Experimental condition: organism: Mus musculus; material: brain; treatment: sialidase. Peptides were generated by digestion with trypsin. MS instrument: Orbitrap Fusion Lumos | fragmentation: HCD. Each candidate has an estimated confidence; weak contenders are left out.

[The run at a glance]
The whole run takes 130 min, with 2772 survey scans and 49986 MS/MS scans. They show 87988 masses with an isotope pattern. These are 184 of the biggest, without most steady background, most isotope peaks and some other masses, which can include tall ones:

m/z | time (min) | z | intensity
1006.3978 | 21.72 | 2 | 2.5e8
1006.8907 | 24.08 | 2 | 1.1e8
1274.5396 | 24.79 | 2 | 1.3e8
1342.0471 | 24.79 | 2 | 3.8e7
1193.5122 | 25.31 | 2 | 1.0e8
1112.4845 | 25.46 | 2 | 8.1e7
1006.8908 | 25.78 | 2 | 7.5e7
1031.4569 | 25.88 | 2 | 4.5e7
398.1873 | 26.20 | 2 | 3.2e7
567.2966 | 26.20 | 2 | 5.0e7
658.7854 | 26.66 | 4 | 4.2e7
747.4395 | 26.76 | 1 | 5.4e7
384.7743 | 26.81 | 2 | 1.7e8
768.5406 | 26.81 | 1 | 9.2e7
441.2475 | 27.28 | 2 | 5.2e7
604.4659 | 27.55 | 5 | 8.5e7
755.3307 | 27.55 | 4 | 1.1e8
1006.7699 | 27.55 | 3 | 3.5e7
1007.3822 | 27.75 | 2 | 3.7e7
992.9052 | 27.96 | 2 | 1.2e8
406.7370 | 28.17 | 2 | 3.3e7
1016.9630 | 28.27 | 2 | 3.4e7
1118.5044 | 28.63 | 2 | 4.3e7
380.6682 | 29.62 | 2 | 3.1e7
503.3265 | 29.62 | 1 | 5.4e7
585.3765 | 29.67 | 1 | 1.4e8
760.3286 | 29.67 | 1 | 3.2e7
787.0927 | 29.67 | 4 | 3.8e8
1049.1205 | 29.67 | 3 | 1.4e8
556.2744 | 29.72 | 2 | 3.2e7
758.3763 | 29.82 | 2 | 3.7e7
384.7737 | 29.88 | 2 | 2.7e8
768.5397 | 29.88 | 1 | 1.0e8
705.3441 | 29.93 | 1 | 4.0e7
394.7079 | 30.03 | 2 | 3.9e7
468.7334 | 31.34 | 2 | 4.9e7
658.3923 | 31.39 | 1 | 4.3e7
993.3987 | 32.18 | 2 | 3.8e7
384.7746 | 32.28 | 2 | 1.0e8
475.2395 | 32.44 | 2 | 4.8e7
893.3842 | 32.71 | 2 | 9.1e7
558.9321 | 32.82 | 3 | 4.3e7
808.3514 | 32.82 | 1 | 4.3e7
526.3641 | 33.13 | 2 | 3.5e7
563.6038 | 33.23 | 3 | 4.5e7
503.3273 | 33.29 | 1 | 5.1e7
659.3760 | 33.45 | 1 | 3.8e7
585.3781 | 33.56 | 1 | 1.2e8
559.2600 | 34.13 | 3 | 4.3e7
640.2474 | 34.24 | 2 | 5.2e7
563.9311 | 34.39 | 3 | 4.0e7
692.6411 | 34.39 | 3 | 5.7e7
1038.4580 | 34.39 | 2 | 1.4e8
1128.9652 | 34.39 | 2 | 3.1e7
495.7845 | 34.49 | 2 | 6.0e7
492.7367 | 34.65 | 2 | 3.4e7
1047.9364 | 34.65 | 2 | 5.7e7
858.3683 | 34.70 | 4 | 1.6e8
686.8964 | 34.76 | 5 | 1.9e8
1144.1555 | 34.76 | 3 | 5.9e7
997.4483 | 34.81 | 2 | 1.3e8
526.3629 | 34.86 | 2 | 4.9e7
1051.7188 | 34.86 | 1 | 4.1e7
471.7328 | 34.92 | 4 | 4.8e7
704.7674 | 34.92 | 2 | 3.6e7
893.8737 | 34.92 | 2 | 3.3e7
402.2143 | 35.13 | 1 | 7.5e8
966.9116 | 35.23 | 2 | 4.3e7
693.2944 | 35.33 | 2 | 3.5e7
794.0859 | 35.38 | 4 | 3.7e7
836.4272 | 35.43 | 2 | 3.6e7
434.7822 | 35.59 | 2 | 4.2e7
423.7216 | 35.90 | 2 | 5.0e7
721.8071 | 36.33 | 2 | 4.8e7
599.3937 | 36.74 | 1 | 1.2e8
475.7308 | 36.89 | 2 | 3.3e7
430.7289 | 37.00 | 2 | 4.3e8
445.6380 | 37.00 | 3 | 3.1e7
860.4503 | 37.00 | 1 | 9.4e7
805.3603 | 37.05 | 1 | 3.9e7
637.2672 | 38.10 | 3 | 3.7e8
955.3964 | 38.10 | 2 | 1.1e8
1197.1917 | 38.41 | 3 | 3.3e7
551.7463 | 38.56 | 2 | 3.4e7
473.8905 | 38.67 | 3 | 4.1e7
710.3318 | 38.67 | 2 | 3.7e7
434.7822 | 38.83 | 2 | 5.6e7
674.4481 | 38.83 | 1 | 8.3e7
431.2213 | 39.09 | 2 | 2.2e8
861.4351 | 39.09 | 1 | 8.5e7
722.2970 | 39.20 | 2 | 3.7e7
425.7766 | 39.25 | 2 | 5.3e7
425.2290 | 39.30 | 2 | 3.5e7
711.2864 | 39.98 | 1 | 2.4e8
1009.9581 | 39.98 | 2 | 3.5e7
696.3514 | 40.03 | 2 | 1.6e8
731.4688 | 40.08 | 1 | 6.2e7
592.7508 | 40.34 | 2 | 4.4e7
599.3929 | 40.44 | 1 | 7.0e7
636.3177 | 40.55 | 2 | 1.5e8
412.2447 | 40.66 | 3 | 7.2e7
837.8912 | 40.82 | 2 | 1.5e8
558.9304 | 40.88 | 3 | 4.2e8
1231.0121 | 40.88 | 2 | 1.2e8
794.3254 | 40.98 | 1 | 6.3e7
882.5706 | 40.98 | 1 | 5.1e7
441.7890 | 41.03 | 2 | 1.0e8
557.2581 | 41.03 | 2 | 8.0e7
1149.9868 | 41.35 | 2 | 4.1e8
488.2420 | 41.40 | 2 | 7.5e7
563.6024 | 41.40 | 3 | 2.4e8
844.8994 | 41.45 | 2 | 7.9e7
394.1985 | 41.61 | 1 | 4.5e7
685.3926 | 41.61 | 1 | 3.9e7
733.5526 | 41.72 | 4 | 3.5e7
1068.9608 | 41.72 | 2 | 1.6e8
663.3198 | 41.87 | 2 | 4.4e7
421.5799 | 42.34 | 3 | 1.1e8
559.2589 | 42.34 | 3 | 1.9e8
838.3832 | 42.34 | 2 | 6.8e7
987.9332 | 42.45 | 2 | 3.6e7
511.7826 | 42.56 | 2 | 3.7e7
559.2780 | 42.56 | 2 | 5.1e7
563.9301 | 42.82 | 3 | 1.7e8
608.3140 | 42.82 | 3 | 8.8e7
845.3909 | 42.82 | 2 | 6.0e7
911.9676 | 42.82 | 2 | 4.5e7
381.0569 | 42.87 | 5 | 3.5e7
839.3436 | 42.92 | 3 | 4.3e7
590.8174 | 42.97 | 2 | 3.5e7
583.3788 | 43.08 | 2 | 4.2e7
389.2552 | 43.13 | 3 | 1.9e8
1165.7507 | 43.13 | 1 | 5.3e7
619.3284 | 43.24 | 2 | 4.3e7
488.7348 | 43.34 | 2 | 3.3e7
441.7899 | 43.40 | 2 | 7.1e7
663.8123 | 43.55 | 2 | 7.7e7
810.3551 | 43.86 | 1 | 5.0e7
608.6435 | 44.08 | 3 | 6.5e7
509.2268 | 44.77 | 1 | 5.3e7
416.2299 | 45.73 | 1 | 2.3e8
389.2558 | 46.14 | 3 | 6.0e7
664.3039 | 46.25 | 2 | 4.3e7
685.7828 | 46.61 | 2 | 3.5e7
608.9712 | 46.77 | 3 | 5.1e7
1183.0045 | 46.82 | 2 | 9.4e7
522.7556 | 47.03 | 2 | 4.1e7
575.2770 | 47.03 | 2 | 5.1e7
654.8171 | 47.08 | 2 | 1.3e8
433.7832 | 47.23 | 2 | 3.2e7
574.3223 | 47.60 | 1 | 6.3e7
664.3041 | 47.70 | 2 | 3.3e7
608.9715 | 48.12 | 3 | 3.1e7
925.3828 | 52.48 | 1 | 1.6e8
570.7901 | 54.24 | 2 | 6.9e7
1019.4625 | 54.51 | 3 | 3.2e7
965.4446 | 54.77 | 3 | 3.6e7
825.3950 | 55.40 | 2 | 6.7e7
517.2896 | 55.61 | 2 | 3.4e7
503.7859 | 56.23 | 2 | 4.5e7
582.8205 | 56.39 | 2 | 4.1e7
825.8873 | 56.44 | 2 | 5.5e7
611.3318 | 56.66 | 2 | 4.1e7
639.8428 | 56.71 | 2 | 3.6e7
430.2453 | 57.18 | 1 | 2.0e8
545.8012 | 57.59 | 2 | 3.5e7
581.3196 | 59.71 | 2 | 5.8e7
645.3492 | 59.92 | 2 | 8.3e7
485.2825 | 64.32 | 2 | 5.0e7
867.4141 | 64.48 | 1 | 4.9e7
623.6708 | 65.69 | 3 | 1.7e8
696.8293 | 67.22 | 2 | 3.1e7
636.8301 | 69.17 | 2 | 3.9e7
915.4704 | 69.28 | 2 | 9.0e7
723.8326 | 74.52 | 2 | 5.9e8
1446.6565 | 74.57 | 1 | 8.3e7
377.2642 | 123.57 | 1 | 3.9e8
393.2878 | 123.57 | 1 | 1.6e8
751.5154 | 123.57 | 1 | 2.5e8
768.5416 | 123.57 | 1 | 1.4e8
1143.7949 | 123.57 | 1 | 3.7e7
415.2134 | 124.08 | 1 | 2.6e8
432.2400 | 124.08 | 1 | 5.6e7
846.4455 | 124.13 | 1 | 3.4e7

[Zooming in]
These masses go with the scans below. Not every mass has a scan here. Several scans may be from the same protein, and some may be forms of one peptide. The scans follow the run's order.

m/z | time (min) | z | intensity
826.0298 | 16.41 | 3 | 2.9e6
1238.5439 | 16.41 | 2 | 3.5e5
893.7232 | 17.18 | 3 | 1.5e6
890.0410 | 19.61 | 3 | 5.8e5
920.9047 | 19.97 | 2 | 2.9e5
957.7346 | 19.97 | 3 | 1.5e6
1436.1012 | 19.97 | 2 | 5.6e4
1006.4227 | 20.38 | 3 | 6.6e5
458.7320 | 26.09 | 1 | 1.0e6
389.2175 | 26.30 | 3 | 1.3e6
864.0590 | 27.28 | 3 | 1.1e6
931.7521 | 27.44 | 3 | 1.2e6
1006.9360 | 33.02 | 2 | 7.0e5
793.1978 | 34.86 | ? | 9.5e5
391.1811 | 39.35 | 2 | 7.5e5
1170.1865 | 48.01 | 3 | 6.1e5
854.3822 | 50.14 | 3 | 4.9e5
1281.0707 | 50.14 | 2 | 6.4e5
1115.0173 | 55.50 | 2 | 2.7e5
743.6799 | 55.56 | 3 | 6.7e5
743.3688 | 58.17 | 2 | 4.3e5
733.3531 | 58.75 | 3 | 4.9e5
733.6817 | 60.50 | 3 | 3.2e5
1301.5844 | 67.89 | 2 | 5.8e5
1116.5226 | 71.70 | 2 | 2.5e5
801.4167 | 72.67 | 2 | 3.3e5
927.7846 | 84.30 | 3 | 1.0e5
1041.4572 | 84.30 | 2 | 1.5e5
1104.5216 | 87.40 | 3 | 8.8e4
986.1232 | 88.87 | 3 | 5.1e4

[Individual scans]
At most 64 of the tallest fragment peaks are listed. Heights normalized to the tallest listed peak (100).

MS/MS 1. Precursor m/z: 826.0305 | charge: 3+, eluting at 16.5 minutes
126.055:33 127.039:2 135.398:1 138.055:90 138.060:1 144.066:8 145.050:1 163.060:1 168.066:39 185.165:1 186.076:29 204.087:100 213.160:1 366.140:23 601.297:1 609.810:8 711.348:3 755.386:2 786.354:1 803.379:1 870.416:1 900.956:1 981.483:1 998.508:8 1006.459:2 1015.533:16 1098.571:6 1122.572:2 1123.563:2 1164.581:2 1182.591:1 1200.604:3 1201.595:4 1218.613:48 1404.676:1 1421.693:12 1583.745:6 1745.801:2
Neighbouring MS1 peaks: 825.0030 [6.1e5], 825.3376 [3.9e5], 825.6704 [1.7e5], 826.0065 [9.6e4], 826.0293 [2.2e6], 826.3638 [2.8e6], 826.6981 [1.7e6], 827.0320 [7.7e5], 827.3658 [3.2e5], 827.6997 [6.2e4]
Annotated peaks: 803.379 = y6, 213.160 = b2, 755.386 = b6, 786.354 = y6-NH3, 601.297 = b5-NH3, 185.165 = a2, 138.055 = HexNAc fragment, 144.066 = HexNAc fragment, 168.066 = HexNAc-2H2O, 186.076 = HexNAc-H2O, 204.087 = HexNAc, 366.140 = HexHexNAc, 609.810 = Y1++, 711.348 = Y2++, 1015.533 = Y0, 1218.613 = Y1, 1421.693 = Y2, 1583.745 = Y3, 1745.801 = Y4
Putative peptide: VIYQNHN[Glycan:HexNAc4Hex4]K (0.90)

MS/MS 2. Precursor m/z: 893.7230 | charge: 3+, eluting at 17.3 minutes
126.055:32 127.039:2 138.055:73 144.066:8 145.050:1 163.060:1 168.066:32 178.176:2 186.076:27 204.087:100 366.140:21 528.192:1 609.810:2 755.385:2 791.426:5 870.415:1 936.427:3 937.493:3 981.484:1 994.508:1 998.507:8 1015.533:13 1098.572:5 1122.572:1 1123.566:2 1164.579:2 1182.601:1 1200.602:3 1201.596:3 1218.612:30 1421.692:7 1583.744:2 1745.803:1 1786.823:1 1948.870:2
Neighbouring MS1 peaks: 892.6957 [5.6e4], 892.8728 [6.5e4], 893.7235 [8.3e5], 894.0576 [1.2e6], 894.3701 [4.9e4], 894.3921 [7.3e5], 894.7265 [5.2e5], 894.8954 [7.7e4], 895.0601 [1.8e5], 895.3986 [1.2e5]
Annotated peaks: nothing assigned
Putative peptide: unassigned

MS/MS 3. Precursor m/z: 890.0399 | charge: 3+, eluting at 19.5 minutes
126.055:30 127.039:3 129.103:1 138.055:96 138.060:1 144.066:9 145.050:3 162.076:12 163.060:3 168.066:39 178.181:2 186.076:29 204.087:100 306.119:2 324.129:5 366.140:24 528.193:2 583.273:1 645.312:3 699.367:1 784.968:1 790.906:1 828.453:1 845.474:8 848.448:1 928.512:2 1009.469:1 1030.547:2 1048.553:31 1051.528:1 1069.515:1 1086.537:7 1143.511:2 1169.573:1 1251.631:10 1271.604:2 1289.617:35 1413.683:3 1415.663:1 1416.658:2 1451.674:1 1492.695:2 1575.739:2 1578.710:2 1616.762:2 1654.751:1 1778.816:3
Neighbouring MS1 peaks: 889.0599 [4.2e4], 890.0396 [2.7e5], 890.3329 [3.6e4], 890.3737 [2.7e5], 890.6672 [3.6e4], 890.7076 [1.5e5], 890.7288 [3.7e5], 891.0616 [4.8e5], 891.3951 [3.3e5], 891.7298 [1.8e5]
Annotated peaks: nothing assigned
Putative peptide: no confident match

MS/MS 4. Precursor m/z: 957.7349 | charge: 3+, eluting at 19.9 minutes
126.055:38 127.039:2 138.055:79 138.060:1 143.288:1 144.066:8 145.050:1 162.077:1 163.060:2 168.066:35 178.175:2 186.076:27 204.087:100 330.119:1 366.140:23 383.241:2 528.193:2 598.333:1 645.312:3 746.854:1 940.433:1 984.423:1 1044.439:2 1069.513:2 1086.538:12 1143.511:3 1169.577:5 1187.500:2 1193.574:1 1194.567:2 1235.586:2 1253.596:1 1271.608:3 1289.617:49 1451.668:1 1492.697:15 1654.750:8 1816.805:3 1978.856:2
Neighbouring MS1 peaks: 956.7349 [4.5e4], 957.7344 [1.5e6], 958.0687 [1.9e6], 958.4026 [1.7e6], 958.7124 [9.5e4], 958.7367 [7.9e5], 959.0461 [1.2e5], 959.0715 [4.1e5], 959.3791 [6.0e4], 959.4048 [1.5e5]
Annotated peaks: 383.241 = y3, 598.333 = y6, 940.433 = b9, 138.055 = HexNAc fragment, 144.066 = HexNAc fragment, 168.066 = HexNAc-2H2O, 186.076 = HexNAc-H2O, 204.087 = HexNAc, 366.140 = HexHexNAc, 528.193 = Hex2HexNAc, 645.312 = Y1++, 746.854 = Y2++, 1086.538 = Y0, 1289.617 = Y1, 1492.697 = Y2, 1654.750 = Y3, 1816.805 = Y4, 1978.856 = Y5
Putative peptide: TLN[Glycan:HexNAc4Hex6]C[Carbamidomethyl]SGAHVK (0.90)

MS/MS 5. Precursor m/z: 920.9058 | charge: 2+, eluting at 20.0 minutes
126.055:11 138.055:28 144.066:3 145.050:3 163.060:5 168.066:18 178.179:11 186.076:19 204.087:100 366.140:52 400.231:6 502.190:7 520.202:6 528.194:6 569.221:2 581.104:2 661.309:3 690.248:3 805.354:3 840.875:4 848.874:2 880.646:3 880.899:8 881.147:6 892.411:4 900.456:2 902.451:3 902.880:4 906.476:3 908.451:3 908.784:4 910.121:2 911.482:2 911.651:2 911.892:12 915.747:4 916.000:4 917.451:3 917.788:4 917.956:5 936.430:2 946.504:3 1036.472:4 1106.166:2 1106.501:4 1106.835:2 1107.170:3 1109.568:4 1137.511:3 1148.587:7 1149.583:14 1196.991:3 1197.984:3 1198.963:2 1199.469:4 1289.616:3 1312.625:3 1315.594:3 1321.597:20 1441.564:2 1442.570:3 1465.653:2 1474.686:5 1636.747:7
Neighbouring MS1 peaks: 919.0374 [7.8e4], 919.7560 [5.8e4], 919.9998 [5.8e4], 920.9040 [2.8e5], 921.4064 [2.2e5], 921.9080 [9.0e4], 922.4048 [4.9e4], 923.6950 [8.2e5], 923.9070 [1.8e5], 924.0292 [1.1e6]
Annotated peaks: 400.231 = y4, 892.411 = y10, 1036.472 = y12, 1137.511 = y13, 1321.597 = y15, 661.309 = y15++, 1465.653 = y17, 805.354 = y19++, 848.874 = y20++, 520.202 = b7, 1441.564 = b18, 502.190 = b7-H2O, 911.892 = p-H2O++, 1442.570 = b18 isotope
Putative peptide: SGSGSGSPSTGSSGSSSSPGAR (0.90)

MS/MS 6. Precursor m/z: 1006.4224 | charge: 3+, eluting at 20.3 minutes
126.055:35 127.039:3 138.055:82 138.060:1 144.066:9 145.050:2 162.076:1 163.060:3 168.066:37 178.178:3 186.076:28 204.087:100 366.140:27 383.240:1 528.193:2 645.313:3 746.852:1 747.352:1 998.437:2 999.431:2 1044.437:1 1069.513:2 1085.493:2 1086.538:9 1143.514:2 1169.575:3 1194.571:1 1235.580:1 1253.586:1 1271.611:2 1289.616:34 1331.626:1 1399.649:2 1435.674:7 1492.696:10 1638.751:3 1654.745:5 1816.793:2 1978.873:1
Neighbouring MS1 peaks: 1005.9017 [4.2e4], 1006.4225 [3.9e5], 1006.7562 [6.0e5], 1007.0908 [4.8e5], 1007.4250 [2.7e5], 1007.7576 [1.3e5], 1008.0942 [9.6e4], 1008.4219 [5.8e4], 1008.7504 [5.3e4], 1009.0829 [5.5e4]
Annotated peaks: nothing assigned
Putative peptide: no peptide assigned

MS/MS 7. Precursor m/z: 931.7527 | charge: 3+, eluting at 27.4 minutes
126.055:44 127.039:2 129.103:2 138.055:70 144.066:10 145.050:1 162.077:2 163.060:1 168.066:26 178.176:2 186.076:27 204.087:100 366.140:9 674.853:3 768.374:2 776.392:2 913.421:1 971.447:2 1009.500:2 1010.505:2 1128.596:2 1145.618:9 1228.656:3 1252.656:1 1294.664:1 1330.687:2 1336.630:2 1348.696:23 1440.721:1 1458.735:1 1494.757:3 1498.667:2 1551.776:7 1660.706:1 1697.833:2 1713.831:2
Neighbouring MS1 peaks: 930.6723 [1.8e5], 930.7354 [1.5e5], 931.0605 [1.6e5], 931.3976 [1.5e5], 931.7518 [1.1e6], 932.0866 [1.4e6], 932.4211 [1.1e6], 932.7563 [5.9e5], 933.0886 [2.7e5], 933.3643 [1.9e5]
Annotated peaks: nothing assigned
Putative peptide: none found

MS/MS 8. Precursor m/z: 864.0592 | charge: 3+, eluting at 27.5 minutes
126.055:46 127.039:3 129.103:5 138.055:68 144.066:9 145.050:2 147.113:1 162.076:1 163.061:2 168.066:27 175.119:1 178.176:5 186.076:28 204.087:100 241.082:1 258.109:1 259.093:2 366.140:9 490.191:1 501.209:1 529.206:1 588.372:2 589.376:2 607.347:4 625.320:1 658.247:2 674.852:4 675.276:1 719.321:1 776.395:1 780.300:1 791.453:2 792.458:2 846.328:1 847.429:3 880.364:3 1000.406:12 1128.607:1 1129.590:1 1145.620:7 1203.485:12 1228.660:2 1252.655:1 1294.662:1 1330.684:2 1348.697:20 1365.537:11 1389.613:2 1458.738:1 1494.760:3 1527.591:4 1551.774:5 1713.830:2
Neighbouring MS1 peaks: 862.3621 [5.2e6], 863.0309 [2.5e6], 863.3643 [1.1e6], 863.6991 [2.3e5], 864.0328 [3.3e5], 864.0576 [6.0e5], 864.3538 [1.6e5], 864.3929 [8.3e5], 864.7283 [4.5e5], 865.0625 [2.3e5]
Annotated peaks: nothing assigned
Putative peptide: no reliable match

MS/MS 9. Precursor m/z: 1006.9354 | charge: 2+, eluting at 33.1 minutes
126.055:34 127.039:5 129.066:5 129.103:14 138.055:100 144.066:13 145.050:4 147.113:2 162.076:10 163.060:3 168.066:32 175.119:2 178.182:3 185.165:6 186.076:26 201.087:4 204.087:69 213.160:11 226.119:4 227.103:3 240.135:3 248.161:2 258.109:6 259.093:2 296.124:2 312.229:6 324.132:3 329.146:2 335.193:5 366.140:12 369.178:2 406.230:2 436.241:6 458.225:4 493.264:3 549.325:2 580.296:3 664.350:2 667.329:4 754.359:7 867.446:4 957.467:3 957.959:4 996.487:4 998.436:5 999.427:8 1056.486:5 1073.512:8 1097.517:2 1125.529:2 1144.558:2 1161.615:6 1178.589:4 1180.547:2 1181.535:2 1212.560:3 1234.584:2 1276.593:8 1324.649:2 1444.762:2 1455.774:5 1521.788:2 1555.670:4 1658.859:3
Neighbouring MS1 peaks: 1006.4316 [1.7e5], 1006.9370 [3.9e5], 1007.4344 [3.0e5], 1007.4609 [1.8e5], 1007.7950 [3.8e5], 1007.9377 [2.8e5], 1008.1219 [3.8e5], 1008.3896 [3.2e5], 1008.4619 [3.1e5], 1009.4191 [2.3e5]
Annotated peaks: 147.113 = y1, 248.161 = y2, 335.193 = y3, 406.230 = y4, 493.264 = y5, 580.296 = y6, 667.329 = y7, 754.359 = y8, 867.446 = y9, 996.487 = y10, 1125.529 = y11, 1212.560 = y12, 1555.670 = y16, 129.066 = b2, 258.109 = b3, 329.146 = b4, 129.103 = y1-H2O
Putative peptide: GAEAEGGDNSEQ[Deamidated]LSSSSASTK (0.90)

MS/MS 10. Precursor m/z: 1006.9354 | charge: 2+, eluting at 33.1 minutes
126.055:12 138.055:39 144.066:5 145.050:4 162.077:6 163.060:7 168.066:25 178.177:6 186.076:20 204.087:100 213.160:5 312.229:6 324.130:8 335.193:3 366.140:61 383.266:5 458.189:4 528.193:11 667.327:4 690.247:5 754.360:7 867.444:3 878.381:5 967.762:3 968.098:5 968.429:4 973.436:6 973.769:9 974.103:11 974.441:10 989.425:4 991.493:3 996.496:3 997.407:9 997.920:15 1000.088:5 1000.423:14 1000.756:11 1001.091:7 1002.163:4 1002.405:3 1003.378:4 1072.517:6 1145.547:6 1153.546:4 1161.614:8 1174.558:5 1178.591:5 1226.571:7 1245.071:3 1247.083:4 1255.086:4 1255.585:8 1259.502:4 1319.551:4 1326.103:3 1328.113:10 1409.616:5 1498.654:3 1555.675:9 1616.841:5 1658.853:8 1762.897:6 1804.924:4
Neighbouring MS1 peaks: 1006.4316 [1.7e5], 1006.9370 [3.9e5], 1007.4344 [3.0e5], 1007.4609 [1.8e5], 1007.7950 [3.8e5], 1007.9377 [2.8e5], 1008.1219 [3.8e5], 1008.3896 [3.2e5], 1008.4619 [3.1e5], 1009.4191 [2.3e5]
Same precursor as scan 9 and at about the same time. Recurring here: that scan's y3, y7, y8, y9 and y16.
Annotated peaks: 335.193 = y3, 667.327 = y7, 754.360 = y8, 867.444 = y9, 1498.654 = y15, 1555.675 = y16, 878.381 = y18++, 458.189 = b5, 1259.502 = b13, 997.920 = p-H2O++
Putative peptide: GAEAEGGDNSEQ[Deamidated]LSSSSASTK (0.80); GAEAEGGDN[Deamidated]SEQLSSSSASTK (0.05)
The fragments leave the site open.

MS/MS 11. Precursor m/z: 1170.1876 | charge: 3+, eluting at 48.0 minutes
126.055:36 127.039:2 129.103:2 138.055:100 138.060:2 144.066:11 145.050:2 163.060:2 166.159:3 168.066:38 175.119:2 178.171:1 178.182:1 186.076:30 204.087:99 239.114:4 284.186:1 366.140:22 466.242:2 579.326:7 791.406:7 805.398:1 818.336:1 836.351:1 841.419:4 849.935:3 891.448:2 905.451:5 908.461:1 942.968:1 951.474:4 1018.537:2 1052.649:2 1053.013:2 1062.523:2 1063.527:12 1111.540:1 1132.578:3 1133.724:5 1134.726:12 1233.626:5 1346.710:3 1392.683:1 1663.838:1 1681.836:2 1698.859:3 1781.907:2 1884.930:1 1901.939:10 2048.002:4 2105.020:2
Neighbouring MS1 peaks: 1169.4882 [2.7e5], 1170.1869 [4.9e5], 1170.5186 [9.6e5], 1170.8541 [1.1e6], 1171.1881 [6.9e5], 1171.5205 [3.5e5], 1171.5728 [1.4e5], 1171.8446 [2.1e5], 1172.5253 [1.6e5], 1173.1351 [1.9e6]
Annotated peaks: 175.119 = y1, 579.326 = y4, 791.406 = y6, 905.451 = y7, 1018.537 = y8, 1132.578 = y9, 1346.710 = y11, 239.114 = b2, 466.242 = b4, 908.461 = b8, 1233.626 = b11, 138.055 = HexNAc fragment, 144.066 = HexNAc fragment, 168.066 = HexNAc-2H2O, 186.076 = HexNAc-H2O, 204.087 = HexNAc, 366.140 = HexHexNAc, 849.935 = Y0++, 951.474 = Y1++, 1053.013 = Y2++, 1698.859 = Y0, 1901.939 = Y1, 2048.002 = Y1+Fuc, 2105.020 = Y2
Putative peptide: THNLTNLNPDLQYR carrying about 1810 Da of N-glycan of unsettled composition (0.90)

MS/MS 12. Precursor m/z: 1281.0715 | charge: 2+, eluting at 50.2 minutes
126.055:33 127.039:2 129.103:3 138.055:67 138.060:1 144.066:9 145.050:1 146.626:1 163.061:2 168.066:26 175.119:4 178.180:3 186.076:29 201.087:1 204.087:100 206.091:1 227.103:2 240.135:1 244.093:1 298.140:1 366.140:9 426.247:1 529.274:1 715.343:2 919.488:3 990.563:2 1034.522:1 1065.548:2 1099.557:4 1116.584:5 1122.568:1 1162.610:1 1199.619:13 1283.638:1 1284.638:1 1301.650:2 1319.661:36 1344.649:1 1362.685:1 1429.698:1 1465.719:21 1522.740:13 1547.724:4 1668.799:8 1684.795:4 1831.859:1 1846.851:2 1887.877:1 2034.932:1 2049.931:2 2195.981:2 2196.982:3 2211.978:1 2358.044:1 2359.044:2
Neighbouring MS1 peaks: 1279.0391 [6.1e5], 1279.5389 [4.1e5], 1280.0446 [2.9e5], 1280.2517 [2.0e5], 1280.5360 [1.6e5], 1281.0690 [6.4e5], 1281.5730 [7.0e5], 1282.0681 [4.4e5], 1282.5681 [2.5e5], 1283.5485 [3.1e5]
Annotated peaks: 175.119 = y1, 715.343 = b7, 138.055 = HexNAc fragment, 144.066 = HexNAc fragment, 168.066 = HexNAc-2H2O, 186.076 = HexNAc-H2O, 204.087 = HexNAc, 366.140 = HexHexNAc, 1116.584 = Y0, 1319.661 = Y1, 1465.719 = Y1+Fuc, 1522.740 = Y2, 1668.799 = Y2+Fuc, 1684.795 = Y3, 1846.851 = Y4
Putative peptide: VWDTAAALNR plus an N-glycan near 1445 Da; its composition is open (0.90)

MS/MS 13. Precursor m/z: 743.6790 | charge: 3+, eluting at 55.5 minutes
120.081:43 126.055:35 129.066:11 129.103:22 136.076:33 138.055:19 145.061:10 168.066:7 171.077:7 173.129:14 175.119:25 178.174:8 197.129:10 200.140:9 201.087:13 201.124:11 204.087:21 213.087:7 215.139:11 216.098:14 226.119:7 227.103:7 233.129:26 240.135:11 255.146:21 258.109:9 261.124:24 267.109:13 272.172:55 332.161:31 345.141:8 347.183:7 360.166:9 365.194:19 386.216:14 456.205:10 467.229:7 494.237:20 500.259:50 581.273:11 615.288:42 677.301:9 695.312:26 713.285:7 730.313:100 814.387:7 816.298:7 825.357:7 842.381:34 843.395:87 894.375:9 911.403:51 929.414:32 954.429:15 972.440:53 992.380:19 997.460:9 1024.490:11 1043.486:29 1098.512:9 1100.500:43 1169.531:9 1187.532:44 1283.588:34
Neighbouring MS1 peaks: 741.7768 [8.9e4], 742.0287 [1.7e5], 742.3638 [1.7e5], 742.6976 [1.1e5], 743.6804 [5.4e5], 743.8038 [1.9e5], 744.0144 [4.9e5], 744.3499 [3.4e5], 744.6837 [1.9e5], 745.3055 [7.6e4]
Annotated peaks: 175.119 = y1, 272.172 = y2, 386.216 = y3, 500.259 = y4, 615.288 = y5, 730.313 = y6, 843.395 = y7, 972.440 = y8, 1043.486 = y9, 1100.500 = y10, 1187.532 = y11, 365.194 = b3, 494.237 = b4, 581.273 = b5, 695.312 = b6, 842.381 = b7, 929.414 = b8, 255.146 = y2-NH3, 713.285 = y6-NH3, 954.429 = y8-H2O, 1283.588 = y12-NH3, 347.183 = b3-H2O, 677.301 = b6-H2O, 825.357 = b7-NH3, 911.403 = b8-H2O, 456.205 = b8-H2O++, 1024.490 = b9-H2O, 1169.531 = b11-NH3, 200.140 = a2, 814.387 = a7, 129.066 = internal GA, 145.061 = internal SG, 173.129 = internal SL-CO, 201.087 = internal AQ[Deamidated], 201.124 = internal SL, 216.098 = internal SGA, 258.109 = internal GAQ[Deamidated], 267.109 = internal HQ[Deamidated], 345.141 = internal SGAQ[Deamidated], 467.229 = internal LHQ[Deamidated]S, 120.081 = imm(F)
Putative peptide: NLHQ[Deamidated]SNFSLSGAQ[Deamidated]IDDNNPR (0.98)

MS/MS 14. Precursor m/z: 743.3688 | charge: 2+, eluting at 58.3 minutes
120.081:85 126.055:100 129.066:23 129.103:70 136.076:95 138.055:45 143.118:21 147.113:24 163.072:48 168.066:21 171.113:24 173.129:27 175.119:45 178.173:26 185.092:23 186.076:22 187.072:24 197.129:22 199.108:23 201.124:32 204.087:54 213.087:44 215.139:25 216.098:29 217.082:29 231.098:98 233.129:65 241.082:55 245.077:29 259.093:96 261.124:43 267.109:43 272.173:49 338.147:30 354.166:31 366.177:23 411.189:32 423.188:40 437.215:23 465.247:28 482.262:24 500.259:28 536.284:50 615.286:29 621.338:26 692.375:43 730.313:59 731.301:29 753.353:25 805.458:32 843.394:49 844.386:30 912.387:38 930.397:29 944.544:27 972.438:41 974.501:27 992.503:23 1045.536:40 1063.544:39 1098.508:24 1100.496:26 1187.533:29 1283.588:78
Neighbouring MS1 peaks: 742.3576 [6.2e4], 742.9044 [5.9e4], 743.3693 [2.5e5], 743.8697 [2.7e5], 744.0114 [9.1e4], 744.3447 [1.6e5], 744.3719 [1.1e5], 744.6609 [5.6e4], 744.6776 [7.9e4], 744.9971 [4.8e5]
Annotated peaks: 163.072 = y2, 423.188 = y4, 259.093 = b2, 992.503 = b9, 1063.544 = b10, 241.082 = b2-H2O, 354.166 = b3-H2O, 411.189 = b4-H2O, 974.501 = b9-H2O, 1045.536 = b10-H2O, 231.098 = a2, 338.147 = internal HEA, 366.177 = internal VHE, 437.215 = internal VHEA, 465.247 = internal VVHE, 136.076 = imm(Y)
Putative peptide: EELGVVVHEAPYSG (0.80)

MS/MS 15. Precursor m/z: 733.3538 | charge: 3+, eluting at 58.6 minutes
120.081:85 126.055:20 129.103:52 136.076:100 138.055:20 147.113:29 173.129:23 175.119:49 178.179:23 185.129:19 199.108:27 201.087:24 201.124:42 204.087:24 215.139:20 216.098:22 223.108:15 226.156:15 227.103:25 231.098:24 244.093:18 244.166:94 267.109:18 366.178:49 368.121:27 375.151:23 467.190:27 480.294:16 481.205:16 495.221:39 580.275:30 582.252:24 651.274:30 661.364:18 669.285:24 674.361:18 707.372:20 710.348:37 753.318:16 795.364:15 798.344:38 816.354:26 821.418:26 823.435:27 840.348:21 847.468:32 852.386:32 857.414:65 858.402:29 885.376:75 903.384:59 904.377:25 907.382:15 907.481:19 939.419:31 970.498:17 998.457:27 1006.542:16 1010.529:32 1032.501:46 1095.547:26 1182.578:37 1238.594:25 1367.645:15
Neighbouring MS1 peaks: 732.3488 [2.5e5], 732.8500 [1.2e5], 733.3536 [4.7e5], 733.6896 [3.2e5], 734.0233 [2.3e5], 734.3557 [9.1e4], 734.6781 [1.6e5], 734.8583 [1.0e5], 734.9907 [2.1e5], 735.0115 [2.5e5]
Annotated peaks: 147.113 = y1, 244.166 = y2, 480.294 = y4, 710.348 = y6, 823.435 = y7, 1095.547 = y10, 1182.578 = y11, 366.178 = b3, 495.221 = b4, 582.252 = b5, 669.285 = b6, 816.354 = b7, 903.384 = b8, 129.103 = y1-H2O, 226.156 = y2-H2O, 651.274 = b6-H2O, 798.344 = b7-H2O, 885.376 = b8-H2O, 998.457 = b9-H2O, 201.124 = a2, 368.121 = internal DDH, 467.190 = internal DDHV, 481.205 = internal IDDH, 120.081 = imm(F)
Putative peptide: DLHESSFSLSGSQIDDHVPK (0.99)

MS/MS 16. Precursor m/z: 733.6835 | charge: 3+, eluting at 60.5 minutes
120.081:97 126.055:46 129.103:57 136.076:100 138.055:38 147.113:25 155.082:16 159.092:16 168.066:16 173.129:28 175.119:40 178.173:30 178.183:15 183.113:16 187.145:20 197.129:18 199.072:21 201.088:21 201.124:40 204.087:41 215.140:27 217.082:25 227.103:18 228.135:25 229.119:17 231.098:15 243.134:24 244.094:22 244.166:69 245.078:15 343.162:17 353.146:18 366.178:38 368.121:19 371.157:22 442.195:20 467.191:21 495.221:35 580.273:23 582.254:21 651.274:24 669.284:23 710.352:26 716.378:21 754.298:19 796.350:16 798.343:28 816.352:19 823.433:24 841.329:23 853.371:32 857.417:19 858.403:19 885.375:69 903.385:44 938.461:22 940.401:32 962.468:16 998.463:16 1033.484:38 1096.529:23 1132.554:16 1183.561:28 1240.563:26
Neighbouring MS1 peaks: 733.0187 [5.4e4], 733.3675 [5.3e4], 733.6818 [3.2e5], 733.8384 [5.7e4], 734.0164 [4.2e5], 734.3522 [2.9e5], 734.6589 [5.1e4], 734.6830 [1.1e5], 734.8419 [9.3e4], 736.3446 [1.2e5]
Relative to scan 15, the neutral mass is about 0.99 Da heavier. The peaks in common include scan 15's b5, b6, b7, b8, y1, y2, y6 and y7. Shifted by that mass: that scan's y10 to 1096.529, y11 to 1183.561.
Annotated peaks: 147.113 = y1, 244.166 = y2, 710.352 = y6, 823.433 = y7, 1096.529 = y10, 1183.561 = y11, 229.119 = b2, 366.178 = b3, 495.221 = b4, 582.254 = b5, 669.284 = b6, 816.352 = b7, 903.385 = b8, 129.103 = y1-H2O, 651.274 = b6-H2O, 798.343 = b7-H2O, 885.375 = b8-H2O, 998.463 = b9-H2O, 201.124 = a2, 368.121 = internal DDH, 467.191 = internal DDHV, 120.081 = imm(F)
Putative peptide: DLHESSFSLSGSQ[Deamidated]IDDHVPK (0.95)

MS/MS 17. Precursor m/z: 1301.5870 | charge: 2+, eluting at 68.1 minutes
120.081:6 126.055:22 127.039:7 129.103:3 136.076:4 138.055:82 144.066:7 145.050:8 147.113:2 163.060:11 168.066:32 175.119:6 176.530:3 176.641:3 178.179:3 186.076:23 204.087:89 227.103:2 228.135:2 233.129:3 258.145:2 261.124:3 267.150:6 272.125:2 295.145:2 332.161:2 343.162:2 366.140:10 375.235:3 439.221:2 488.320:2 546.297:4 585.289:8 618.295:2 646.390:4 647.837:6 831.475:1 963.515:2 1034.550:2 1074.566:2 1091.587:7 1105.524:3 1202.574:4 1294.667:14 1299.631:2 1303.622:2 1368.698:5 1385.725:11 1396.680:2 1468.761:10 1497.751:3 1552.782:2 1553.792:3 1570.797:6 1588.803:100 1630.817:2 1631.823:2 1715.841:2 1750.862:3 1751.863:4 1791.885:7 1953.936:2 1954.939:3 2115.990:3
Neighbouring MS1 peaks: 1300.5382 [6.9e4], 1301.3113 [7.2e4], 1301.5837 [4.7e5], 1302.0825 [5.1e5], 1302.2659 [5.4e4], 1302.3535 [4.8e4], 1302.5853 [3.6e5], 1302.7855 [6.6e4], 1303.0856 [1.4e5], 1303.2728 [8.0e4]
Annotated peaks: 175.119 = y1, 375.235 = y3, 488.320 = y4, 646.390 = y6, 831.475 = y8, 1091.587 = y10, 546.297 = y10++, 295.145 = b2, 1074.566 = y10-NH3, 267.150 = a2, 138.055 = HexNAc fragment, 144.066 = HexNAc fragment, 168.066 = HexNAc-2H2O, 186.076 = HexNAc-H2O, 204.087 = HexNAc, 366.140 = HexHexNAc, 1385.725 = Y0, 1588.803 = Y1, 1791.885 = Y2, 1953.936 = Y3, 2115.990 = Y4, 233.129 = internal PY-CO, 261.124 = internal PY, 332.161 = internal PYA, 120.081 = imm(F), 136.076 = imm(Y), 1954.939 = Y3 isotope
Putative peptide: FFPYANGTLSIR plus an N-glycan near 1216 Da; its composition is open (0.90)

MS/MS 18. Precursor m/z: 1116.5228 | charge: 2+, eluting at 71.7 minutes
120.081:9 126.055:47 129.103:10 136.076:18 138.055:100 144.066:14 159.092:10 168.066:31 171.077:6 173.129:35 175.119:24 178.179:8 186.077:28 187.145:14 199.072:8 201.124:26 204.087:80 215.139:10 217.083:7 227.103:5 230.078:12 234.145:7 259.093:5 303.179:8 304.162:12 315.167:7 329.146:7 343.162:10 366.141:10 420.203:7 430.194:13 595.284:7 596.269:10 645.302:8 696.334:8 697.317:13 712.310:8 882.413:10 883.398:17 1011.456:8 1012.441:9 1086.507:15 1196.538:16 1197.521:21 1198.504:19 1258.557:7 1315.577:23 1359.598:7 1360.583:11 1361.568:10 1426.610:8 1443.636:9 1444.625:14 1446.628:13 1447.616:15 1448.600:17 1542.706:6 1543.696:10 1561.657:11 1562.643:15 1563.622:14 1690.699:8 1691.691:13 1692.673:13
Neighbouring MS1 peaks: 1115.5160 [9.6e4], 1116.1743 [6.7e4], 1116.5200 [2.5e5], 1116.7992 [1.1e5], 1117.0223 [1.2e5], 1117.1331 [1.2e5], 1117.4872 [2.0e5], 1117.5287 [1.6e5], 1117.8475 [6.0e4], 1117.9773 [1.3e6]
Annotated peaks: 175.119 = y1, 420.203 = y3, 712.310 = y5, 1086.507 = y8, 1258.557 = y10, 1315.577 = y11, 1443.636 = y12, 1542.706 = y13, 215.139 = b2, 1426.610 = y12-NH3, 187.145 = a2, 120.081 = imm(F), 136.076 = imm(Y)
Putative peptide: TISASTQ[Deamidated]VQGGDFNLYENMR (0.45); TISASTQVQ[Deamidated]GGDFNLYENMR (0.30); TISASTQVQGGDFNLYENMR via the M+1 peak (0.10)

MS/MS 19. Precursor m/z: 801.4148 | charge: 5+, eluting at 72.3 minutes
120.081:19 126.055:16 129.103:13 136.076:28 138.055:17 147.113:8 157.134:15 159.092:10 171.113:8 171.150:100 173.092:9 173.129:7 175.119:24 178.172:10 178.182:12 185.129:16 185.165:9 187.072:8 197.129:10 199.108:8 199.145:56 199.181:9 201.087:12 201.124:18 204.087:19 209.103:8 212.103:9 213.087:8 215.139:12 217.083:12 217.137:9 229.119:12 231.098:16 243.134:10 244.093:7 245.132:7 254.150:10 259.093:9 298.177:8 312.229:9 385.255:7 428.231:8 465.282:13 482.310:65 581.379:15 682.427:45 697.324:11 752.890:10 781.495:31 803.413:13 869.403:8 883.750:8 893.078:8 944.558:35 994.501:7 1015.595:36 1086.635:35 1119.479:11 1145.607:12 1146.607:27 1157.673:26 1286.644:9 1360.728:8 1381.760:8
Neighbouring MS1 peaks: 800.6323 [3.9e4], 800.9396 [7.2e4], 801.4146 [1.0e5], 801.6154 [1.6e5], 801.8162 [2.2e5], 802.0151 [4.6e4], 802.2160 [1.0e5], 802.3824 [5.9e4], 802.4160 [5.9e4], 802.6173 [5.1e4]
Annotated peaks: 175.119 = y1, 385.255 = y3, 482.310 = y4, 581.379 = y5, 682.427 = y6, 781.495 = y7, 944.558 = y8, 1015.595 = y9, 1086.635 = y10, 1157.673 = y11, 1381.760 = y13, 199.145 = b2, 312.229 = b3, 465.282 = y4-NH3, 171.150 = a2, 157.134 = internal LA-CO, 171.113 = internal GL, 173.092 = internal AT, 173.129 = internal VT-CO, 185.129 = internal LA, 197.129 = internal VP, 201.087 = internal AE, 201.124 = internal VT, 209.103 = internal AH, 213.087 = internal ET-H2O, 215.139 = internal TL, 231.098 = internal ET, 244.093 = internal QD, 298.177 = internal TVP, 136.076 = imm(Y), 159.092 = imm(W)
Putative peptide: VVLAETTNAHATLTGLHYYHQDWSHAAAYVTVPPLR (0.90)

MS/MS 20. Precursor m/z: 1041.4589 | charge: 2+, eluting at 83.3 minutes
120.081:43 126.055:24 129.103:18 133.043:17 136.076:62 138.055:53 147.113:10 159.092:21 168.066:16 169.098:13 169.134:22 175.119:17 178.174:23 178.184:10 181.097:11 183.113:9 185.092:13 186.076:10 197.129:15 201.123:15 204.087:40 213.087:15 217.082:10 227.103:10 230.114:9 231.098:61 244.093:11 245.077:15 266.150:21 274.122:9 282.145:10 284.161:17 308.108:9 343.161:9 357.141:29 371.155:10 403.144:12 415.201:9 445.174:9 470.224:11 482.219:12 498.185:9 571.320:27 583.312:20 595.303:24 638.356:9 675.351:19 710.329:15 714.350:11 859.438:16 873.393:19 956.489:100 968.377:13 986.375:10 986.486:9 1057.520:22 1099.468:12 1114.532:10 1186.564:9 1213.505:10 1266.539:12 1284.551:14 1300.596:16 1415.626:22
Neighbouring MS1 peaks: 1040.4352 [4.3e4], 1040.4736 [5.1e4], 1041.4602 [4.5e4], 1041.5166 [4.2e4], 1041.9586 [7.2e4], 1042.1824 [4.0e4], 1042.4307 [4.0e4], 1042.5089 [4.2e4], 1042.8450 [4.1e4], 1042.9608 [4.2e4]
Annotated peaks: 175.119 = y1, 482.219 = y3, 595.303 = y4, 710.329 = y5, 873.393 = y6, 986.486 = y7, 1057.520 = y8, 1186.564 = y9, 1300.596 = y10, 1415.626 = y11, 231.098 = b2, 213.087 = b2-H2O, 343.161 = internal IDN, 120.081 = imm(F), 133.043 = imm(C(cam)), 136.076 = imm(Y)
Putative peptide: ETYC[Carbamidomethyl]IDNEALYDIC[Carbamidomethyl]FR (0.99)

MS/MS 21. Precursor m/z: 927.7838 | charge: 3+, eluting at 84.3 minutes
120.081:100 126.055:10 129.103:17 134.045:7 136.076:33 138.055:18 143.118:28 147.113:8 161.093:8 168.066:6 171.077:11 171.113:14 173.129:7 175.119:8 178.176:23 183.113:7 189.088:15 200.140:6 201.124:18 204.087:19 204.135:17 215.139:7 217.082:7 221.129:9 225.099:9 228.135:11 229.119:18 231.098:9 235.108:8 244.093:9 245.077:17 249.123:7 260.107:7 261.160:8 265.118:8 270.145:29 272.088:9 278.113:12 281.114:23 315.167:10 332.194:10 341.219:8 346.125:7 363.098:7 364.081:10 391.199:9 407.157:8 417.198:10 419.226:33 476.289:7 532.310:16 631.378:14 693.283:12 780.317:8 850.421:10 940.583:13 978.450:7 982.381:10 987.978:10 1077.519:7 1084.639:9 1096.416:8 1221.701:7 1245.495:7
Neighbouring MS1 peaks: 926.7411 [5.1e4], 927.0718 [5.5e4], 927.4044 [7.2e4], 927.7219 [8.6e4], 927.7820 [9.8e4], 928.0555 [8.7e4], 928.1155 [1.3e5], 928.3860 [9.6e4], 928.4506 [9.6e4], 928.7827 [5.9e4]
Annotated peaks: 147.113 = y1, 204.135 = y2, 332.194 = y3, 419.226 = y4, 532.310 = y5, 631.378 = y6, 940.583 = y9, 1084.639 = y11, 1221.701 = y12, 987.978 = y18++, 189.088 = b2, 417.198 = b4, 129.103 = y1-H2O, 315.167 = y3-NH3, 171.077 = b2-H2O, 270.145 = b3-H2O, 161.093 = a2, 173.129 = internal TV-CO, 183.113 = internal TV-H2O, 200.140 = internal NI-CO, 201.124 = internal TV, 228.135 = internal NI, 229.119 = internal VE, 261.160 = internal IF, 278.113 = internal YN, 391.199 = internal YNI, 407.157 = internal EYN, 120.081 = imm(F), 136.076 = imm(Y)
Putative peptide: STVEYNIFEGMEC[Carbamidomethyl]HGSPLVVISQGK (0.99)

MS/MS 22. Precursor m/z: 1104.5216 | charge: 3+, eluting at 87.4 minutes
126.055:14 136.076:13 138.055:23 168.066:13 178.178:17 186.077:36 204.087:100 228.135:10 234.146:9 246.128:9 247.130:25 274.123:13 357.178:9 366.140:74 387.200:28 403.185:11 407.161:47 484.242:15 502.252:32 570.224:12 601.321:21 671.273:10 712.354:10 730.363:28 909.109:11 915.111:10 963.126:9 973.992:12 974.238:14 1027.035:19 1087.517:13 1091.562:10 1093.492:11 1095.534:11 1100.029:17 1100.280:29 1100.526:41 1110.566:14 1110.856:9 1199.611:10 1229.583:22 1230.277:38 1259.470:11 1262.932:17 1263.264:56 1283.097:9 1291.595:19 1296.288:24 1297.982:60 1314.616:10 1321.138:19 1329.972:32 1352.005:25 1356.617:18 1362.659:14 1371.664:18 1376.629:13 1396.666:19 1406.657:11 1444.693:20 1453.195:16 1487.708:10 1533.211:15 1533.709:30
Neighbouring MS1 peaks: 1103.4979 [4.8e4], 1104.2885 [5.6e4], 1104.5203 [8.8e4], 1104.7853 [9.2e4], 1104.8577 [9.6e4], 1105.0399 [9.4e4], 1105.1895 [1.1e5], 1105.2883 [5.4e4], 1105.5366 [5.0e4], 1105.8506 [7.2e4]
Annotated peaks: 247.130 = y2, 407.161 = y3, 570.224 = y4, 671.273 = y5, 1259.470 = y10, 1291.595 = y22++, 403.185 = b4, 502.252 = b5, 601.321 = b6, 730.363 = b7, 1027.035 = b19++, 1091.562 = b20++, 1321.138 = b24++, 1371.664 = b25++, 1453.195 = b26++, 1533.211 = b27++, 484.242 = b5-H2O, 712.354 = b7-H2O, 1362.659 = b25-H2O++, 1444.693 = b26-NH3++, 136.076 = imm(Y), 1533.709 = b27++ isotope
Putative peptide: VSDTVVEPYNATLSVHQLVENTDETYC[Carbamidomethyl]ID (0.90)

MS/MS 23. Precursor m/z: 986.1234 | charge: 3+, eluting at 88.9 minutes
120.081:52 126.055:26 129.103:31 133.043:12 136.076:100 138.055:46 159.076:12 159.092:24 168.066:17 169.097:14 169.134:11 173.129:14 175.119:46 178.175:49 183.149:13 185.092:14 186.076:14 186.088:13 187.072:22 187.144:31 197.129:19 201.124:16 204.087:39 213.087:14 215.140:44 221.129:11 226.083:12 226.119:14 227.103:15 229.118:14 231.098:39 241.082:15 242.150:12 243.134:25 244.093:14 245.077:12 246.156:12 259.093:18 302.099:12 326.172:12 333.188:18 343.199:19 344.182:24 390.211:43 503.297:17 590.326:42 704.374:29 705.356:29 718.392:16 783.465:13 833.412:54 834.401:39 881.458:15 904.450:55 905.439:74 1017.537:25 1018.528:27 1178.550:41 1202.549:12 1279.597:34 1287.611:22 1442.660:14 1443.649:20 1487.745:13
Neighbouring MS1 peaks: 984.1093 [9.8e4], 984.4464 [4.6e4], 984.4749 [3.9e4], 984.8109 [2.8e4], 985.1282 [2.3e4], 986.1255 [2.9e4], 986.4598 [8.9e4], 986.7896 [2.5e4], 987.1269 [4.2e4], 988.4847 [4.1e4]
Annotated peaks: 175.119 = y1, 246.156 = y2, 333.188 = y3, 390.211 = y4, 503.297 = y5, 590.326 = y6, 705.356 = y7, 834.401 = y8, 905.439 = y9, 1018.528 = y10, 1178.550 = y11, 1279.597 = y12, 1442.660 = y13, 215.140 = b2, 344.182 = b3, 783.465 = b7, 197.129 = b2-H2O, 326.172 = b3-H2O, 187.144 = a2, 159.076 = internal SA, 173.129 = internal SL-CO, 187.072 = internal GE, 201.124 = internal SL, 231.098 = internal EE-CO, 241.082 = internal EE-H2O, 243.134 = internal LQ[Deamidated], 245.077 = internal ED, 259.093 = internal EE, 302.099 = internal DGE, 133.043 = imm(C(cam)), 136.076 = imm(Y)
Putative peptide: TLQ[Deamidated]LLNVGEEDDGEYTC[Carbamidomethyl]LAEN[Deamidated]SLGSAR (0.85); TLQLLN[Deamidated]VGEEDDGEYTC[Carbamidomethyl]LAEN[Deamidated]SLGSAR (0.10)
The fragments leave the site open.

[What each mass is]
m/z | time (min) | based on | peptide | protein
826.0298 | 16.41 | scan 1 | VIYQNHN[Glycan:HexNAc4Hex4]K | L1cam
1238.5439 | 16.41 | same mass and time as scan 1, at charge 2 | VIYQNHN[Glycan:HexNAc4Hex4]K | L1cam
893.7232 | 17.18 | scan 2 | unlabelled | -
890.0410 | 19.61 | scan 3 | unlabelled | -
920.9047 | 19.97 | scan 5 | SGSGSGSPSTGSSGSSSSPGAR | Asph
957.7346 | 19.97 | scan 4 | TLN[Glycan:HexNAc4Hex6]C[Carbamidomethyl]SGAHVK | Adam22
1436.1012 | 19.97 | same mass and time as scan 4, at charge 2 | TLN[Glycan:HexNAc4Hex6]C[Carbamidomethyl]SGAHVK | Adam22
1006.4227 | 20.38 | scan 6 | unlabelled | -
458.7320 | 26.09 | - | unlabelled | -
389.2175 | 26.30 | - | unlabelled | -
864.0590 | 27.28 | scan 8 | unlabelled | -
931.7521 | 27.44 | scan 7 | unlabelled | -
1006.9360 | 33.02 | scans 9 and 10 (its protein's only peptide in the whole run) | GAEAEGGDNSEQ[Deamidated]LSSSSASTK | Iqsec3 (rests on one peptide)
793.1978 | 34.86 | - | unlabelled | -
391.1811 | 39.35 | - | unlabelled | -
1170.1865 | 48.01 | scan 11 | THNLTNLNPDLQYR with an N-glycan of about 1810 Da, composition not settled | L1cam
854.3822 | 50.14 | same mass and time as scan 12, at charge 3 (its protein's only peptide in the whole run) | VWDTAAALNR, glycosylated (about 1445 Da of glycan, composition uncertain) | Ttyh3 (rests on one peptide)
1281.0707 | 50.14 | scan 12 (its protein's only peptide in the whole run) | VWDTAAALNR carrying about 1445 Da of N-glycan of unsettled composition | Ttyh3 (rests on one peptide)
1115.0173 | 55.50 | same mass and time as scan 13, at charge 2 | NLHQ[Deamidated]SNFSLSGAQ[Deamidated]IDDNNPR | Crmp1
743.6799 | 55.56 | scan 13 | NLHQ[Deamidated]SNFSLSGAQ[Deamidated]IDDNNPR | Crmp1
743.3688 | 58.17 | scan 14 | EELGVVVHEAPYSG (uncertain) | L1cam, if the peptide is right
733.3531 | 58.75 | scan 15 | DLHESSFSLSGSQIDDHVPK | Dpysl5
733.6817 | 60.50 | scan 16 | DLHESSFSLSGSQ[Deamidated]IDDHVPK | Dpysl5
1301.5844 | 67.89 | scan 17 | FFPYANGTLSIR with an N-glycan of about 1216 Da, composition not settled | L1cam
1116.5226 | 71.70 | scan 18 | TISASTQ[Deamidated]VQGGDFNLYENMR (modification uncertain) | Dpysl5
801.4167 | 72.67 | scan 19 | VVLAETTNAHATLTGLHYYHQDWSHAAAYVTVPPLR | Dpysl5
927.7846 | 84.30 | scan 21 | STVEYNIFEGMEC[Carbamidomethyl]HGSPLVVISQGK | Crmp1
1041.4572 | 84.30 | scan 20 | ETYC[Carbamidomethyl]IDNEALYDIC[Carbamidomethyl]FR | Tubb2b (or a close relative)
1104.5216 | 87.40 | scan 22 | VSDTVVEPYNATLSVHQLVENTDETYC[Carbamidomethyl]ID | Tubb2b (or a close relative)
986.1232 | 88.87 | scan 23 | TLQ[Deamidated]LLNVGEEDDGEYTC[Carbamidomethyl]LAEN[Deamidated]SLGSAR (site uncertain) | L1cam

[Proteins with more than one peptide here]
- Scans 1, 11, 17 and 23: 4 peptides of Neural cell adhesion molecule L1 (L1cam, P11627). These scans cover residues 287-321, 473-484 and 976-989 of its 1260 residues. Scan 14 may belong here too.
- Scans 13 and 21: 2 peptides of Dihydropyrimidinase-related protein 1 (Crmp1, P97427). These scans cover residues 427-451 and 533-552 of its 572 residues.
- Scans 15, 16, 18 and 19: 3 peptides of Dihydropyrimidinase-related protein 5 (Dpysl5, Q9EQF6). These scans cover residues 266-301, 412-431 and 527-546 of its 564 residues.
- Scans 20 and 22: 2 peptides of Tubulin beta-2B chain (Tubb2b, Q9CWF2). These scans cover residues 175-213 of its 445 residues. Each could also come from a close relative.